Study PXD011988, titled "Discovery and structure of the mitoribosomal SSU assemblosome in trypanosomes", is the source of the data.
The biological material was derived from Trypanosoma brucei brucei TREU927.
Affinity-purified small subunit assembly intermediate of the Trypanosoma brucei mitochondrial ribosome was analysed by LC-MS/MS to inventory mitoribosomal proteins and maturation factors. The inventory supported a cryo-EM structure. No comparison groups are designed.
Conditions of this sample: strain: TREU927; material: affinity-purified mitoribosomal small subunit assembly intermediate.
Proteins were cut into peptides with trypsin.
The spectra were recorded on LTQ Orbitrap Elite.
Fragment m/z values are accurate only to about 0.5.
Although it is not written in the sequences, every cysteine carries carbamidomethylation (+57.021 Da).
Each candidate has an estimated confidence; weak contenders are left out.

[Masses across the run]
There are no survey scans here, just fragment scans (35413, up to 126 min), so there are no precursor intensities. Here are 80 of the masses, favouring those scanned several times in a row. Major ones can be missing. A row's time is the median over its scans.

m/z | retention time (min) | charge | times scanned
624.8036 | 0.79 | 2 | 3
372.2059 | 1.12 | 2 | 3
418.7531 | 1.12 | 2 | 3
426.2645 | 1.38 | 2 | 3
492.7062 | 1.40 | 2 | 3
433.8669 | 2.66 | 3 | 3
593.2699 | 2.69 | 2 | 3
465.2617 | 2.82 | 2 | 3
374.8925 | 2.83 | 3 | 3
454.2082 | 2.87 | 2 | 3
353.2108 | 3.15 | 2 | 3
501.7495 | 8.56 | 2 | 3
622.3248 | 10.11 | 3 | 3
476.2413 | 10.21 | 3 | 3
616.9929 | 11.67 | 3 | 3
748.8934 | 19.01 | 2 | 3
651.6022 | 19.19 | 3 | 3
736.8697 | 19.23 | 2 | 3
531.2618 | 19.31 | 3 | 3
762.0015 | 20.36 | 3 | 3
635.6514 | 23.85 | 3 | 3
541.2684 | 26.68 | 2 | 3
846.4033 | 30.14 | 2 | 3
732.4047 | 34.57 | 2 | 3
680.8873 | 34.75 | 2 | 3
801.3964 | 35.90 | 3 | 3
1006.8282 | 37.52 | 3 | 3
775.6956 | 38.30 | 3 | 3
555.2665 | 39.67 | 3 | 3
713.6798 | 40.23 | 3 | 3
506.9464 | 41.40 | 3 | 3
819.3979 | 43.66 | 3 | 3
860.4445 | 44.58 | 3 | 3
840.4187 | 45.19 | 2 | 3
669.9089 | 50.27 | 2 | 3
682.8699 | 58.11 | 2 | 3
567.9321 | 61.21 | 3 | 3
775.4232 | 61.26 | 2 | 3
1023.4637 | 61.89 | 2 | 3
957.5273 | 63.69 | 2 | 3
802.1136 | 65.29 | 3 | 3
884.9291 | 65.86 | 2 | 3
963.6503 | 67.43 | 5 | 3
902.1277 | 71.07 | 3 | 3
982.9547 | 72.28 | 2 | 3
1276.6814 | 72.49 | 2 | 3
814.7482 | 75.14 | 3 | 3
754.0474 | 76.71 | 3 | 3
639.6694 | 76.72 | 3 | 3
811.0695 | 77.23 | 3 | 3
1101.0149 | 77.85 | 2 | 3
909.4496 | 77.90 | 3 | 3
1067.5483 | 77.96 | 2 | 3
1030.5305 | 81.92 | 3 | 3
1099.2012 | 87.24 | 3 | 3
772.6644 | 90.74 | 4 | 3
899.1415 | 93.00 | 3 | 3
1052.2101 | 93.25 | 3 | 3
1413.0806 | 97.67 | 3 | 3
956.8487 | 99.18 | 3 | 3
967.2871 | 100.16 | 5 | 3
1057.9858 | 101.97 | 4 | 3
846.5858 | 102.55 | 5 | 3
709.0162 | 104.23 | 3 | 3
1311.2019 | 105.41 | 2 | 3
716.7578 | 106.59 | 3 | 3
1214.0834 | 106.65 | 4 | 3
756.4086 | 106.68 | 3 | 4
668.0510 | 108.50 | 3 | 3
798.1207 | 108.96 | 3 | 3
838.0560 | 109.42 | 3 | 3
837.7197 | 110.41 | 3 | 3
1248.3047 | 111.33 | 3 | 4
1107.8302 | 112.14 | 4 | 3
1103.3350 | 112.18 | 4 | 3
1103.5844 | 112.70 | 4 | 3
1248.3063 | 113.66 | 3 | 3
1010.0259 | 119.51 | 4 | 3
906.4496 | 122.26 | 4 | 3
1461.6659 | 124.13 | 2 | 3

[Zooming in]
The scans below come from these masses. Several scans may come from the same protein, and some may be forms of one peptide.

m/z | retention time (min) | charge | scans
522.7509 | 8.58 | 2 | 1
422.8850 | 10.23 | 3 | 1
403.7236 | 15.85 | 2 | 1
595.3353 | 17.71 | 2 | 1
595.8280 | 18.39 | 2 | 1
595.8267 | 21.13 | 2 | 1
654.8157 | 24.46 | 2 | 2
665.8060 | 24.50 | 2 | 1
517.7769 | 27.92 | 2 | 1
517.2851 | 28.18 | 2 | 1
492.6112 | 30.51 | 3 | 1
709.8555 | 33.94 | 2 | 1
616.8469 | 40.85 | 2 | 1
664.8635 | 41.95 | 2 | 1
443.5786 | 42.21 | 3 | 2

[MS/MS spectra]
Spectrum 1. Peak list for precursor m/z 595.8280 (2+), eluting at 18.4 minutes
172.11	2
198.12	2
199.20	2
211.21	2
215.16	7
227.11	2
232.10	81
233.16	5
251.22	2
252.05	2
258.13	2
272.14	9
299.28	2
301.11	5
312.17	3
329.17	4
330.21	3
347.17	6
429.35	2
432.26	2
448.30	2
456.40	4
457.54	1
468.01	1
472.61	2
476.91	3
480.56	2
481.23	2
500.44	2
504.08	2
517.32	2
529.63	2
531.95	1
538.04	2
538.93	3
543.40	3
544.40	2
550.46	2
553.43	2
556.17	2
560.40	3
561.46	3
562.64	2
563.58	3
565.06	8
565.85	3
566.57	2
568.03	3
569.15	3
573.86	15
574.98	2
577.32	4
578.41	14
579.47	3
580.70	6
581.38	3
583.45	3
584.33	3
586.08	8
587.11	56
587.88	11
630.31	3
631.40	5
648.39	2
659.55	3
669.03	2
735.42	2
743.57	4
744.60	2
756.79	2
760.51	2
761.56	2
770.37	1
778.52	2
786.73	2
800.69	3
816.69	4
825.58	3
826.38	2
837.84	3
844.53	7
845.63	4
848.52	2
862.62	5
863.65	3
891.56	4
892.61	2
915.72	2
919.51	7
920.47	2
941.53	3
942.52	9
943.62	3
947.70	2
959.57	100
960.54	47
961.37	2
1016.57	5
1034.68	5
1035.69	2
Possible peptides:
- RSVLSSLTN(deam)GR | firm
Source protein: Small ribosomal subunit protein mS29 (Tb06.3A7.780, Q585C2)
Peak annotations:
y2+	232.10
y3+	347.17
y7+	735.42
y8+	848.52
b4+	456.40
b7+	743.57
b8+	844.53
b9+	959.57
y2-NH3+	215.16
y3-H2O+	329.17
y6-NH3+	631.40
b9-H2O+	941.53
b9-NH3+	942.52
y5-H2O++ or b5++	272.14
prec-H2O++	587.11
b4+ isotope	457.54
b7+ isotope	744.60
b8+ isotope	845.63
b9-NH3+ isotope	943.62
b9+ isotope	960.54

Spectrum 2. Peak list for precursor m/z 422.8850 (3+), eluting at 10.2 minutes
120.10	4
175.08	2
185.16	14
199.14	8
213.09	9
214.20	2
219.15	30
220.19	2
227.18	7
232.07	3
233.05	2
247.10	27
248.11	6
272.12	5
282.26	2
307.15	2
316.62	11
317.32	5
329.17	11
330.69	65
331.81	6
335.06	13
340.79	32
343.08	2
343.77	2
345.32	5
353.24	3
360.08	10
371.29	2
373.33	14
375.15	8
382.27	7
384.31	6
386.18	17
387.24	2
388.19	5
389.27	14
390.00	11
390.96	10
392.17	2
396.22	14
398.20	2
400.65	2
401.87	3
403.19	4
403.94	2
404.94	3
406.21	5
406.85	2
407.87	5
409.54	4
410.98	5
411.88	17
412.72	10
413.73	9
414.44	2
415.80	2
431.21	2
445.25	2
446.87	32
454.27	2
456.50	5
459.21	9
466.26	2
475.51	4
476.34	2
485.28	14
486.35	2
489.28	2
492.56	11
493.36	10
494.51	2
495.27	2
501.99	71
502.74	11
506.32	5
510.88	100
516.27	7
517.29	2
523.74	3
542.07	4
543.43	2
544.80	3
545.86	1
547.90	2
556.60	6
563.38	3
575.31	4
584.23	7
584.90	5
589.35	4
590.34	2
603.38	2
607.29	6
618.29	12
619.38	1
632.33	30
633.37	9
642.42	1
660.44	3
Possible peptides:
- VFQTMPPGHPR | firm
Source protein: Small ribosomal subunit protein mS29 (Tb06.3A7.780, Q585C2)
Peak annotations:
y2+	272.12
y5+	563.38
y6+	660.44
y6++	330.69
y7++	396.22
y8++	446.87
y9++	510.88
y9+++	340.79
y10+++	390.00
b2+	247.10
b3+	375.15
b5+	607.29
y9-H2O++	501.99
b4-NH3+	459.21
a2+	219.15
imm F	120.10

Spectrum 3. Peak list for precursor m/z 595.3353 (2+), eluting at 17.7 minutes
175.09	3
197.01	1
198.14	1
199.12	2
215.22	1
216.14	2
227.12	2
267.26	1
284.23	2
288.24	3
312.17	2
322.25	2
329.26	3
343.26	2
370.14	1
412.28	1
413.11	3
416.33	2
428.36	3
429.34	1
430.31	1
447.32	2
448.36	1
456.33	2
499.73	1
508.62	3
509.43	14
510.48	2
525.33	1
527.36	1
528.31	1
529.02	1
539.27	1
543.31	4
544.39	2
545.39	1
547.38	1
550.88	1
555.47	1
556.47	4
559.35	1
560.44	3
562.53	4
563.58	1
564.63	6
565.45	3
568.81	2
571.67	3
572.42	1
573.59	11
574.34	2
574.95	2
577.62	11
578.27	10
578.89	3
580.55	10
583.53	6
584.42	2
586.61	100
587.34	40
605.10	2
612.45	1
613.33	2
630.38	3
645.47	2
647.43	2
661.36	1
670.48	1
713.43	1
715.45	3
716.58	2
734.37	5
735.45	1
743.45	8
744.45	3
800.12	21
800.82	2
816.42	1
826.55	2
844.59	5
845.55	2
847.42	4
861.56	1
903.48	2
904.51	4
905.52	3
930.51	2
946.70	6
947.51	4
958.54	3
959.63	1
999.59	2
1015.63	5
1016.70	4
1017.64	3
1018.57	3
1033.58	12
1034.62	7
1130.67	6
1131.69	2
Relative to scan 1, this peptide measures about 0.99 Da lighter. Shared peaks include that scan's b4+, b7+ and b8+.
Possible peptides:
- RSVLSSLTNGR | firm
Source protein: Small ribosomal subunit protein mS29 (Tb06.3A7.780, Q585C2)
Peak annotations:
y1+	175.09
y4+	447.32
y5+	560.44
y7+	734.37
y8+	847.42
y10+	1033.58
b4+	456.33
b6+	630.38
b7+	743.45
b8+	844.59
b9+	958.54
y3-NH3+	329.26
b2-NH3+	227.12
b8-H2O+	826.55
a4+	428.36
a7+	715.45
prec-H2O++	586.61
y7+ isotope	735.45
b7+ isotope	744.45
b8+ isotope	845.55
b9+ isotope	959.63
y10+ isotope	1034.62

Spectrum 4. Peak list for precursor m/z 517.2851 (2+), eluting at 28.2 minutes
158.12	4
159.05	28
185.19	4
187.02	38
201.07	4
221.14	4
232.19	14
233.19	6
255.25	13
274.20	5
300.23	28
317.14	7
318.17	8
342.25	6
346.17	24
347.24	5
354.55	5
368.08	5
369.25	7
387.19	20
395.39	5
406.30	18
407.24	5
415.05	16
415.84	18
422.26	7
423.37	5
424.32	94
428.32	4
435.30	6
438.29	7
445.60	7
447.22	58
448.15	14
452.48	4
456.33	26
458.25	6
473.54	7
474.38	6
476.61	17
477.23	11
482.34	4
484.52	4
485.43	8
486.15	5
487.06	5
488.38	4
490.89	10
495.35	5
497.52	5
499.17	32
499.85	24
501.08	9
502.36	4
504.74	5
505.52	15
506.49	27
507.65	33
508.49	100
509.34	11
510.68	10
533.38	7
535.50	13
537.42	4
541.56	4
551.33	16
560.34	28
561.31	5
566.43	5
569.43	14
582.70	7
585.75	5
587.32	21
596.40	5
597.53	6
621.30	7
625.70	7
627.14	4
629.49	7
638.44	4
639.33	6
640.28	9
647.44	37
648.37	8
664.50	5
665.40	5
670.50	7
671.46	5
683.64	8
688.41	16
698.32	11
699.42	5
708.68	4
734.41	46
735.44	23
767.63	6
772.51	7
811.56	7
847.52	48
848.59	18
Compared with scan 3, the neutral mass is about 156.10 Da lighter. Shared peaks include scan 3's y4+, y5+, y7+ and y8+. Moved by the same mass: scan 3's b4+ to 300.23 (b3+ here), b7+ to 587.32 (b6+ here), b8+ to 688.41 (b7+ here).
Possible peptides:
- SVLSSLTNGR | firm
Source protein: Small ribosomal subunit protein mS29 (Tb06.3A7.780, Q585C2)
Peak annotations:
y2+	232.19
y3+	346.17
y4+	447.22
y5+	560.34
y6+	647.44
y7+	734.41
y8+	847.52
y8++	424.32
b2+	187.02
b3+	300.23
b4+	387.19
b6+	587.32
b7+	688.41
y1-NH3+	158.12
b4-H2O+	369.25
b5-H2O+	456.33
b6-H2O+	569.43
a2+	159.05
prec-H2O++	508.49
y4+ isotope	448.15
y5+ isotope	561.31
y6+ isotope	648.37
y7+ isotope	735.44
y8+ isotope	848.59

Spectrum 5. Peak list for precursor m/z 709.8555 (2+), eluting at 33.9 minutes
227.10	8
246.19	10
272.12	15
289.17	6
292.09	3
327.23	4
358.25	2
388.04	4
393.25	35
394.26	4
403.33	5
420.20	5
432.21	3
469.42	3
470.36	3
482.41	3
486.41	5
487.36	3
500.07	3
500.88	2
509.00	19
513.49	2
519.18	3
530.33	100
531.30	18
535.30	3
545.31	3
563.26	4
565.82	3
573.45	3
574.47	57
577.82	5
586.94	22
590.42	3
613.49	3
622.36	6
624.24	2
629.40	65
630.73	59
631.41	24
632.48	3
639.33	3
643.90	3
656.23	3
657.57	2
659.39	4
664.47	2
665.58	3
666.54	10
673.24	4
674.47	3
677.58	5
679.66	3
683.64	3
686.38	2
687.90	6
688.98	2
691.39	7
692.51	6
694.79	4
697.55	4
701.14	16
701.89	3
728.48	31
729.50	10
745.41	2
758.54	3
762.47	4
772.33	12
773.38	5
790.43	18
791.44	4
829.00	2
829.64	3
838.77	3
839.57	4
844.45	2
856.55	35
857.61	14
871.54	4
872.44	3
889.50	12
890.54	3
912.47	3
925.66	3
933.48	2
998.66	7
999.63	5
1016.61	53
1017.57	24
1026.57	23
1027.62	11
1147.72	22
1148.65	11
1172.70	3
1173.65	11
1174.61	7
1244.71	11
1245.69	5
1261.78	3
Possible peptides:
- SALMCQVVHFAR | firm
Source protein: Small ribosomal subunit protein mS29 (Tb06.3A7.780, Q585C2)
Peak annotations:
y2+	246.19
y3+	393.25
y4+	530.33
y5+	629.40
y6+	728.48
y7+	856.55
y8+	1016.61
y8++	509.00
y9+	1147.72
y9++	574.47
y10++	630.73
y11++	666.54
b3+	272.12
b4+	403.33
b5+	563.26
b6+	691.39
b7+	790.43
b8+	889.50
b9+	1026.57
b10+	1173.65
b11+	1244.71
y7-NH3+	839.57
b5-H2O+	545.31
b7-H2O+	772.33
b8-H2O+	871.54
a5+	535.30
a7+	762.47
prec-H2O++	701.14
y3+ isotope	394.26
y4+ isotope	531.30
y6+ isotope	729.50
b7+ isotope	791.44
y7+ isotope	857.61
b8+ isotope	890.54
y8+ isotope	1017.57
b9+ isotope	1027.62
y9+ isotope	1148.65
b10+ isotope	1174.61
b11+ isotope	1245.69

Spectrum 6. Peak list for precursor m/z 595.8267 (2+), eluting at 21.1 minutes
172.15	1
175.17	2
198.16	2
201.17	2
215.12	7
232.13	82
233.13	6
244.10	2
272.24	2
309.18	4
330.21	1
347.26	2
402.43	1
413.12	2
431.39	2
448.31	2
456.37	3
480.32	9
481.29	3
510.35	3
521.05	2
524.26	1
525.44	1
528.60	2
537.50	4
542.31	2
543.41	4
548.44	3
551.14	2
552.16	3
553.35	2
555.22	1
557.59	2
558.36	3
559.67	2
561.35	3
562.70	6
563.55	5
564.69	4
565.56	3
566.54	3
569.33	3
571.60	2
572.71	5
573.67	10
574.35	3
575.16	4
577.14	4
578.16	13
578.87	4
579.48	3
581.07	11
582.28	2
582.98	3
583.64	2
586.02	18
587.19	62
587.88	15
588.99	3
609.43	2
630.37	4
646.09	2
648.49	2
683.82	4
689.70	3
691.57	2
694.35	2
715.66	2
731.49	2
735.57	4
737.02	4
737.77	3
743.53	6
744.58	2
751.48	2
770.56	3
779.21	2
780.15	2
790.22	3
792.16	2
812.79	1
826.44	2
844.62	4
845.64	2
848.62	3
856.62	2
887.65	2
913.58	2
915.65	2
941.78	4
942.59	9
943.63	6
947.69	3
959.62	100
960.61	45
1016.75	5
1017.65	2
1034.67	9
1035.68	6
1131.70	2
Same precursor as scan 1, but 3 min later. Recurring here: that scan's b4+, b7+, b8+, b9+, y2+ and y8+.
Possible peptides:
- RSVLSSLTN(deam)GR | firm
Source protein: Small ribosomal subunit protein mS29 (Tb06.3A7.780, Q585C2)
Peak annotations:
y2+	232.13
y5+	561.35
y6+	648.49
y8+	848.62
y9+	947.69
y10+	1034.67
b4+	456.37
b7+	743.53
b8+	844.62
b9+	959.62
b9++	480.32
b9-NH3+	942.59
prec-H2O++	587.19
b7+ isotope	744.58
b8+ isotope	845.64
b9-NH3+ isotope	943.63
b9+ isotope	960.61
y10+ isotope	1035.68

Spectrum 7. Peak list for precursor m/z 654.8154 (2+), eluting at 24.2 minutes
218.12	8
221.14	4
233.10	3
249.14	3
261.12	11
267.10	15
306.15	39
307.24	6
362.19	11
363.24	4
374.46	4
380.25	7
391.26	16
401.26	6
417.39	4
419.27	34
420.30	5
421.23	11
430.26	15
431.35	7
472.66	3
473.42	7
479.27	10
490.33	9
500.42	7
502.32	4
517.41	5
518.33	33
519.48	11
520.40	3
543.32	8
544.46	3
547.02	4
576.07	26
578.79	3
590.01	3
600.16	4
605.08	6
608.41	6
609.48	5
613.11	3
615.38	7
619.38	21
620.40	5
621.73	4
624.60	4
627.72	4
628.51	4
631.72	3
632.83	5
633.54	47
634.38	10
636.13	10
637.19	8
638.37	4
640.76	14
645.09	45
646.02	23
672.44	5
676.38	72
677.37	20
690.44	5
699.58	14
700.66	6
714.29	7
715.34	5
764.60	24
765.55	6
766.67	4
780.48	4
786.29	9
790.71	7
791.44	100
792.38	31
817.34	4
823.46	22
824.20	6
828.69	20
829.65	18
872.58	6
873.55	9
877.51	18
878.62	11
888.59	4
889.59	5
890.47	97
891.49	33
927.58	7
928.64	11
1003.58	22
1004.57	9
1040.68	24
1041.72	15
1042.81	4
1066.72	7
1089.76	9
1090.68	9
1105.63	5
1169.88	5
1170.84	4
Possible peptides:
- TGFIVDGPTGCGK | firm
Source protein: Small ribosomal subunit protein mS29 (Tb06.3A7.780, Q585C2)
Peak annotations:
y4+	421.23
y6+	619.38
y7+	676.38
y8+	791.44
y9+	890.47
y10+	1003.58
y10++	502.32
y11++	576.07
b3+	306.15
b4+	419.27
b5+	518.33
b6+	633.54
b7+	690.44
b9+	888.59
b11+	1105.63
b4-H2O+	401.26
b5-H2O+	500.42
b6-H2O+	615.38
b7-H2O+	672.44
b10-H2O+	927.58
a4+	391.26
a5+	490.33
b4+ isotope	420.30
b5+ isotope	519.48
y6+ isotope	620.40
b6+ isotope	634.38
y7+ isotope	677.37
y8+ isotope	792.38
y9+ isotope	891.49
y10+ isotope	1004.57

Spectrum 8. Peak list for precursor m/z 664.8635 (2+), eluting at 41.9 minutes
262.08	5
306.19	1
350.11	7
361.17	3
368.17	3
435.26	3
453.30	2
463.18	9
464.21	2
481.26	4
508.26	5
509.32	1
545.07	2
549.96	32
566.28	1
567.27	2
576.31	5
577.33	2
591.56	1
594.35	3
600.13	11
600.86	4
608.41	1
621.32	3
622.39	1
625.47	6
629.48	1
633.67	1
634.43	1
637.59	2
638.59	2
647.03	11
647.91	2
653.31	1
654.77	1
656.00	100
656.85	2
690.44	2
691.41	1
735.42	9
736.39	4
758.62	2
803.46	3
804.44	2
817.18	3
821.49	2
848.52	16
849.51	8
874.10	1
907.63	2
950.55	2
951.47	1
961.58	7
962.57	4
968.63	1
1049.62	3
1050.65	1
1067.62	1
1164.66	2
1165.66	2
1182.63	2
Possible peptides:
- ETHLLNLFVDK | firm
Source protein: Small ribosomal subunit protein mS29 (Tb06.3A7.780, Q585C2)
Peak annotations:
y2+	262.08
y3+	361.17
y4+	508.26
y5+	621.32
y6+	735.42
y7+	848.52
y8+	961.58
y9++	549.96
y10++	600.13
b3+	368.17
b4+	481.26
b5+	594.35
b3-H2O+	350.11
b4-H2O+	463.18
b5-H2O+	576.31
b6-H2O+	690.44
b7-H2O+	803.46
b8-H2O+	950.55
b9-H2O+	1049.62
b10-H2O+	1164.66
prec-H2O++	656.00
b4-H2O+ isotope	464.21
y4+ isotope	509.32
b5-H2O+ isotope	577.33
y5+ isotope	622.39
y6+ isotope	736.39
y7+ isotope	849.51
y8+ isotope	962.57

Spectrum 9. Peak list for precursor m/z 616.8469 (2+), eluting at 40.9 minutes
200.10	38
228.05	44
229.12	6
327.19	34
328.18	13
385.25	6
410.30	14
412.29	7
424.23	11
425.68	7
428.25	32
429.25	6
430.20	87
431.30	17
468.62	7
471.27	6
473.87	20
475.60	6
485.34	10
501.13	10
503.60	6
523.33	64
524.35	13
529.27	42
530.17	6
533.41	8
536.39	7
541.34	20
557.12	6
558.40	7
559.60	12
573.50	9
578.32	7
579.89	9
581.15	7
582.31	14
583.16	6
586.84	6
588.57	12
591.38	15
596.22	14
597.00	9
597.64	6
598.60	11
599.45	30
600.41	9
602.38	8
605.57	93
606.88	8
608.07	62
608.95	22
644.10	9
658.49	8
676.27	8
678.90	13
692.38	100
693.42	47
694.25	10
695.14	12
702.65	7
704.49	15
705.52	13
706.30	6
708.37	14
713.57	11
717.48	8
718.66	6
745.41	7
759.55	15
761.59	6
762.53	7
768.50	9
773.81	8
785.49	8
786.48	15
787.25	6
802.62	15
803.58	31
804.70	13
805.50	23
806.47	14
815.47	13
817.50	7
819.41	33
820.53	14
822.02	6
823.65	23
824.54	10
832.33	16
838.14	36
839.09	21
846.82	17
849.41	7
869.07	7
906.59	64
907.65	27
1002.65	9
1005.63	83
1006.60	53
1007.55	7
Possible peptides:
- NIVTLYVPDAK | firm
Source protein: Small ribosomal subunit protein mS29 (Tb06.3A7.780, Q585C2)
Peak annotations:
y4+	430.20
y5+	529.27
y6+	692.38
y7+	805.50
y8+	906.59
y9+	1005.63
b2+	228.05
b3+	327.19
b4+	428.25
b5+	541.34
b6+	704.49
b7+	803.58
y4-H2O+	412.29
b4-H2O+	410.30
b5-H2O+	523.33
b7-H2O+	785.49
b7-NH3+	786.48
a2+	200.10
prec-H2O++	608.07
b4+ isotope	429.25
y4+ isotope	431.30
y5+ isotope	530.17
y6+ isotope	693.42
b7+ isotope	804.70
y7+ isotope	806.47
y8+ isotope	907.65
y9+ isotope	1006.60

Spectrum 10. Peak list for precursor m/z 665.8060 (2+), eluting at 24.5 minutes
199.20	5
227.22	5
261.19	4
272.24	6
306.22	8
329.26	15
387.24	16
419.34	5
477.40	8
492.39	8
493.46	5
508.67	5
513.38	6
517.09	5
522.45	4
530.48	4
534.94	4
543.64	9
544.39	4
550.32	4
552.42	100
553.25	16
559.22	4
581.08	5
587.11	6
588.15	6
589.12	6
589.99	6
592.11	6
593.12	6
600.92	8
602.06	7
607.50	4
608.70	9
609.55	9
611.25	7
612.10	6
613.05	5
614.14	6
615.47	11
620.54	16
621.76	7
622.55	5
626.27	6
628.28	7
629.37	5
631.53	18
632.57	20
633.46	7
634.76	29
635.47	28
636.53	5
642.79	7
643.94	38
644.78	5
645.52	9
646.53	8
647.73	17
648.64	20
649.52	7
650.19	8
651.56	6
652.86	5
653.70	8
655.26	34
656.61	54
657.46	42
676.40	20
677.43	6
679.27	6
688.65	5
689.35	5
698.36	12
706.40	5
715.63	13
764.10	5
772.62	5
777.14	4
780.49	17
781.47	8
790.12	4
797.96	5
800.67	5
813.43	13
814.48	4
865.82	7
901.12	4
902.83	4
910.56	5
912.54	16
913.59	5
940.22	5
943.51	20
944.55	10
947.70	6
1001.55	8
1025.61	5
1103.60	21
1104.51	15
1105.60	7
Possible peptides:
- IICYCQYGPR with an M+1 precursor | good
Source protein: Rhodanese domain-containing protein (Tb05.28F8.480, Q57W37)
Peak annotations:
y2+	272.24
y3+	329.26
y4+	492.39
y5+	620.54
y6+	780.49
y7+	943.51
y8+	1103.60
y8++	552.42
b2+	227.22
b3+	387.24
b4+	550.32
b7+	1001.55
a2+	199.20
a4+	522.45
prec-H2O++	656.61
y6+ isotope	781.47
y7+ isotope	944.55
y8+ isotope	1104.51

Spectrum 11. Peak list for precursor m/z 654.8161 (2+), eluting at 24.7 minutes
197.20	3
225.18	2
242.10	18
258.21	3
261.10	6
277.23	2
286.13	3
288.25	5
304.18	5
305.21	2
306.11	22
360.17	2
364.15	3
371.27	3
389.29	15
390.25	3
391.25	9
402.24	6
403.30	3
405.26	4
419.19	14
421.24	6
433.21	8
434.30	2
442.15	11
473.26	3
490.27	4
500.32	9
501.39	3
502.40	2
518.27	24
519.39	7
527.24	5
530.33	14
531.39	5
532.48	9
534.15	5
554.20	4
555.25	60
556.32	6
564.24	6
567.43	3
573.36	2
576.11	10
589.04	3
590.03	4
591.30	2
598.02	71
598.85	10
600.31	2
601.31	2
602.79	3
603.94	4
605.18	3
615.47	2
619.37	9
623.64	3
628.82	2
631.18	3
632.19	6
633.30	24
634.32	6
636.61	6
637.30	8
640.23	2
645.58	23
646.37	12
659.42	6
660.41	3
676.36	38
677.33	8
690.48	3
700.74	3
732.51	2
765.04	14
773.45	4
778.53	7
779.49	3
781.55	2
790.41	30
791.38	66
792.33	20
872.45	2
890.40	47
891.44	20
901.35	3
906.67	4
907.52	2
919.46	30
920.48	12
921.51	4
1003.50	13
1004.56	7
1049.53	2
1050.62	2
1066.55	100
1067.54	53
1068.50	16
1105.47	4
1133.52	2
The same precursor as scan 7. Recurring here: that scan's b11+, y4+, y6+, y7+, y8+, y9+, y10+ and y11++.
Possible peptides:
- TGFIVDGPTGCGK | firm
Source protein: Small ribosomal subunit protein mS29 (Tb06.3A7.780, Q585C2)
Peak annotations:
y3+	364.15
y4+	421.24
y6+	619.37
y7+	676.36
y8+	791.38
y9+	890.40
y10+	1003.50
y11++	576.11
b3+	306.11
b4+	419.19
b5+	518.27
b6+	633.30
b7+	690.48
b11+	1105.47
y9-H2O+	872.45
y11-NH3+	1133.52
b5-H2O+	500.32
a4+	391.25
a5+	490.27
b5-H2O+ isotope	501.39
b5+ isotope	519.39
b6+ isotope	634.32
y7+ isotope	677.33
y8+ isotope	792.33
y9+ isotope	891.44
y10+ isotope	1004.56

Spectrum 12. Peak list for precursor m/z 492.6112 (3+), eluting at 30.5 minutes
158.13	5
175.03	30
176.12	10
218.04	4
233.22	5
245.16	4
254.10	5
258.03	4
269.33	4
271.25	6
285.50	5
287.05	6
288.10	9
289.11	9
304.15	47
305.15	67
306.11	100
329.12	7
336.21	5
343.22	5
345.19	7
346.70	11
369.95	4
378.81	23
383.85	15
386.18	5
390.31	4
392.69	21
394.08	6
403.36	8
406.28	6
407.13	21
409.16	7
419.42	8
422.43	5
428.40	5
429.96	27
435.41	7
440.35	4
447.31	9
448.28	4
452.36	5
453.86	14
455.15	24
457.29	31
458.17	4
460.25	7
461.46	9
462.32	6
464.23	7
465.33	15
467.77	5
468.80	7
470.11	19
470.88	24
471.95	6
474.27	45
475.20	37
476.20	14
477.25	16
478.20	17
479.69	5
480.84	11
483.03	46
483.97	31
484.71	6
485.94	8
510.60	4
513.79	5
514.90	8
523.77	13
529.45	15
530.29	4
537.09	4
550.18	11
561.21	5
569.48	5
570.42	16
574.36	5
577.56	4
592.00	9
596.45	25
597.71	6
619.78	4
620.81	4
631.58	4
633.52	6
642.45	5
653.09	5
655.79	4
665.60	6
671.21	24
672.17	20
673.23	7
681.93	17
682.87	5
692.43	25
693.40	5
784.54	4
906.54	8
Relative to scan 9, the neutral mass is about 243.13 Da heavier. The peaks in common include scan 9's y4+ and y8+. Shifted by that mass: scan 9's b4+ to 671.21 (b6+ here).
Possible peptides:
- SRNIVTLYVPDAK | firm
Source protein: Small ribosomal subunit protein mS29 (Tb06.3A7.780, Q585C2)
Peak annotations:
y2+	218.04
y4+	429.96
y6++	346.70
y8+	906.54
y8++	453.86
b6+	671.21
b7++	392.69
b8++	474.27
b9++	523.77
b8-H2O++	465.33

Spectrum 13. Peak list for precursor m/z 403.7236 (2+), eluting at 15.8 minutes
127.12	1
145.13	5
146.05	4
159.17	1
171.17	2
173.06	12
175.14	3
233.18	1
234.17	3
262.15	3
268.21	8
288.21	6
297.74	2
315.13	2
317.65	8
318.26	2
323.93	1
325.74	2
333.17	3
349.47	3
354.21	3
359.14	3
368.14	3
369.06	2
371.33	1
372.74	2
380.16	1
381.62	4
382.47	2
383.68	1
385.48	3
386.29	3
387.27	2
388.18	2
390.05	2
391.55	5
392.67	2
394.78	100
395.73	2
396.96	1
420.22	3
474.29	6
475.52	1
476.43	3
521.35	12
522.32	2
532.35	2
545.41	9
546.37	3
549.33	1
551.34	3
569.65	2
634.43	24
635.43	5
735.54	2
Possible peptides:
- ATLTSWK | fair
Source protein: Small ribosomal subunit protein mS29 (Tb06.3A7.780, Q585C2), if the peptide is right
Peak annotations:
y2+	333.17
y3+	420.22
y4+	521.35
y5+	634.43
b2+	173.06
b5+	474.29
b3-H2O+	268.21
a2+	145.13
prec-H2O++	394.78
y4+ isotope	522.32
y5+ isotope	635.43

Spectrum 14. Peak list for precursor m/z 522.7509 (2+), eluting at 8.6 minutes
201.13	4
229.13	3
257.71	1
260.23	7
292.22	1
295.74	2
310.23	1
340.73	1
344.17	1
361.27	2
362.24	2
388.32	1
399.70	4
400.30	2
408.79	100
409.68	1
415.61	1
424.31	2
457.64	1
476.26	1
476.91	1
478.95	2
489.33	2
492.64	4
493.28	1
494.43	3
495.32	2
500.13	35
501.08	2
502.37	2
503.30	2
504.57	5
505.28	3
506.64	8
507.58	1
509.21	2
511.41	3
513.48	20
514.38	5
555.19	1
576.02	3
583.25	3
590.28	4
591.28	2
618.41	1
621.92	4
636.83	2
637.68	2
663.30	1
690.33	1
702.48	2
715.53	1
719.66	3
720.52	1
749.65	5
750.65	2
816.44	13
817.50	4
Possible peptides:
- DLPTEQGER | tentative
Source protein: Small ribosomal subunit protein mS29 (Tb06.3A7.780, Q585C2), if the peptide is right
Peak annotations:
y7+	816.44
y7++	408.79
b2+	229.13
a2+	201.13
prec-H2O++	513.48
y7+ isotope	817.50

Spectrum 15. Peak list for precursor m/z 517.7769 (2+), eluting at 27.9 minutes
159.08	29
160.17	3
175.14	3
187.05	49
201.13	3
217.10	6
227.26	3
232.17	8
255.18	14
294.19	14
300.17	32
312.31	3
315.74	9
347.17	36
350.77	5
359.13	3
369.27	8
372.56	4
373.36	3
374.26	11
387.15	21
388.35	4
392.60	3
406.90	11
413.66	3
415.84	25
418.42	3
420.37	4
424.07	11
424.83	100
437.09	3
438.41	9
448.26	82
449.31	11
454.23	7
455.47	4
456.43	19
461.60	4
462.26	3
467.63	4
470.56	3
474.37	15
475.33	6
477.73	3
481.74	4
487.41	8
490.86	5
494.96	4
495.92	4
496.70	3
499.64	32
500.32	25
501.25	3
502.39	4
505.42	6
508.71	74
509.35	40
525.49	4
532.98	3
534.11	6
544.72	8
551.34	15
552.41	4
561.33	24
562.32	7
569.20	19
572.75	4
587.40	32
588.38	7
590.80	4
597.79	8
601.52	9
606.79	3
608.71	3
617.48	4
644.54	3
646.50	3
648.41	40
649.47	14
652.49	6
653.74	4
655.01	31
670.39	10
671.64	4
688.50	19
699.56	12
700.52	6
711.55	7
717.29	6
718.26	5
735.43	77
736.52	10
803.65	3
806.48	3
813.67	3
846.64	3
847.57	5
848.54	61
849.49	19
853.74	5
Compared with scan 4, this peptide measures about 0.98 Da heavier. Shared peaks include that scan's b2+, b3+, b4+, b6+, b7+ and y2+.
Possible peptides:
- SVLSSLTN(deam)GR | firm
Source protein: Small ribosomal subunit protein mS29 (Tb06.3A7.780, Q585C2)
Peak annotations:
y1+	175.14
y2+	232.17
y3+	347.17
y4+	448.26
y5+	561.33
y6+	648.41
y7+	735.43
y8+	848.54
y8++	424.83
b2+	187.05
b3+	300.17
b4+	387.15
b6+	587.40
b7+	688.50
b4-H2O+	369.27
b7-H2O+	670.39
a2+	159.08
b5+ or y9++	474.37
prec-H2O++	508.71
b4+ isotope	388.35
y4+ isotope	449.31
y5+ isotope	562.32
b6+ isotope	588.38
y6+ isotope	649.47
y7+ isotope	736.52
y8+ isotope	849.49

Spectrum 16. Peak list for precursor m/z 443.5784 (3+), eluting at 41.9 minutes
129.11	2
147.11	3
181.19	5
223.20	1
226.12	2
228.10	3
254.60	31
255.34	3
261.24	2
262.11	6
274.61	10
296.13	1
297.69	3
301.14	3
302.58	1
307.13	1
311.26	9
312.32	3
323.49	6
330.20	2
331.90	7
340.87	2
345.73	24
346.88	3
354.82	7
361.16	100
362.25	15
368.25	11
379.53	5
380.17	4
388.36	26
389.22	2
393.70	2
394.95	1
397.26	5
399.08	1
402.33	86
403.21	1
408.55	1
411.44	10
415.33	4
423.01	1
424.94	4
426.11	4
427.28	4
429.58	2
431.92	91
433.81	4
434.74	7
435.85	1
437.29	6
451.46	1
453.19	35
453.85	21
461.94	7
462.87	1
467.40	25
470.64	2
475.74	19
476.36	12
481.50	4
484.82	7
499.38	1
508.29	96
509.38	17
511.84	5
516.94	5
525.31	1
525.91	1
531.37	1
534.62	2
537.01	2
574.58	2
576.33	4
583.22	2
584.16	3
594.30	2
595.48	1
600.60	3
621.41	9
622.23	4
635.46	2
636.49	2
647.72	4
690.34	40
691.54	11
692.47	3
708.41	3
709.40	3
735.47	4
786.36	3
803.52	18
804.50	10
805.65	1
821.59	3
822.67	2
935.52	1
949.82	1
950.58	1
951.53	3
The same neutral mass as scan 8, at another charge and at about the same time. The peaks in common include scan 8's y2+, y3+, y4+, y5+, y6+ and y10++.
Possible peptides:
- ETHLLNLFVDK | firm
Source protein: Small ribosomal subunit protein mS29 (Tb06.3A7.780, Q585C2)
Peak annotations:
y1+	147.11
y2+	262.11
y3+	361.16
y4+	508.29
y4++	254.60
y5+	621.41
y5++	311.26
y6+	735.47
y7++	424.94
y10++	600.60
b5++	297.69
b6+	708.41
b6++	354.82
b7+	821.59
b7++	411.44
b8++	484.82
b6-H2O+	690.34
b6-H2O++	345.73
b7-H2O+	803.52
b7-H2O++	402.33
b8-H2O++	475.74
b3+ or y6++	368.25
y3+ isotope	362.25
y4+ isotope	509.38
y5+ isotope	622.23
b7-H2O+ isotope	804.50
b7+ isotope	822.67

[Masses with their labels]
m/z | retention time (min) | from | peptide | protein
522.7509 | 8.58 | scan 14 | DLPTEQGER (uncertain) | Tb06.3A7.780, if the peptide is right
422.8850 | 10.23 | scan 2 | VFQTMPPGHPR | Tb06.3A7.780
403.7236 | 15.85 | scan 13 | ATLTSWK (uncertain) | Tb06.3A7.780, if the peptide is right
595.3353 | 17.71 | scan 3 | RSVLSSLTNGR | Tb06.3A7.780
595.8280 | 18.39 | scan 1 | RSVLSSLTN(deam)GR | Tb06.3A7.780
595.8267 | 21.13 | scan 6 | RSVLSSLTN(deam)GR | Tb06.3A7.780
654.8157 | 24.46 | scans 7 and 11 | TGFIVDGPTGCGK | Tb06.3A7.780
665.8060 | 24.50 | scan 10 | IICYCQYGPR with an M+1 precursor | Tb05.28F8.480
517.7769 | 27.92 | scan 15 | SVLSSLTN(deam)GR | Tb06.3A7.780
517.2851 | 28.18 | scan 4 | SVLSSLTNGR | Tb06.3A7.780
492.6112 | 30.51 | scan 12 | SRNIVTLYVPDAK | Tb06.3A7.780
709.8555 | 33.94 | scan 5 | SALMCQVVHFAR | Tb06.3A7.780
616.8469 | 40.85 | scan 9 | NIVTLYVPDAK | Tb06.3A7.780
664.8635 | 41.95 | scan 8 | ETHLLNLFVDK | Tb06.3A7.780
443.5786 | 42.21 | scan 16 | ETHLLNLFVDK | Tb06.3A7.780

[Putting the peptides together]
- Scans 1, 2, 3, 4, 5, 6, 7, 8, 9, 11, 12, 15 and 16: 8 peptides of Small ribosomal subunit protein mS29 (Tb06.3A7.780, Q585C2). These scans cover residues 97-107, 114-124 and 132-180 of its 498 residues. Scans 13 and 14 may belong here too.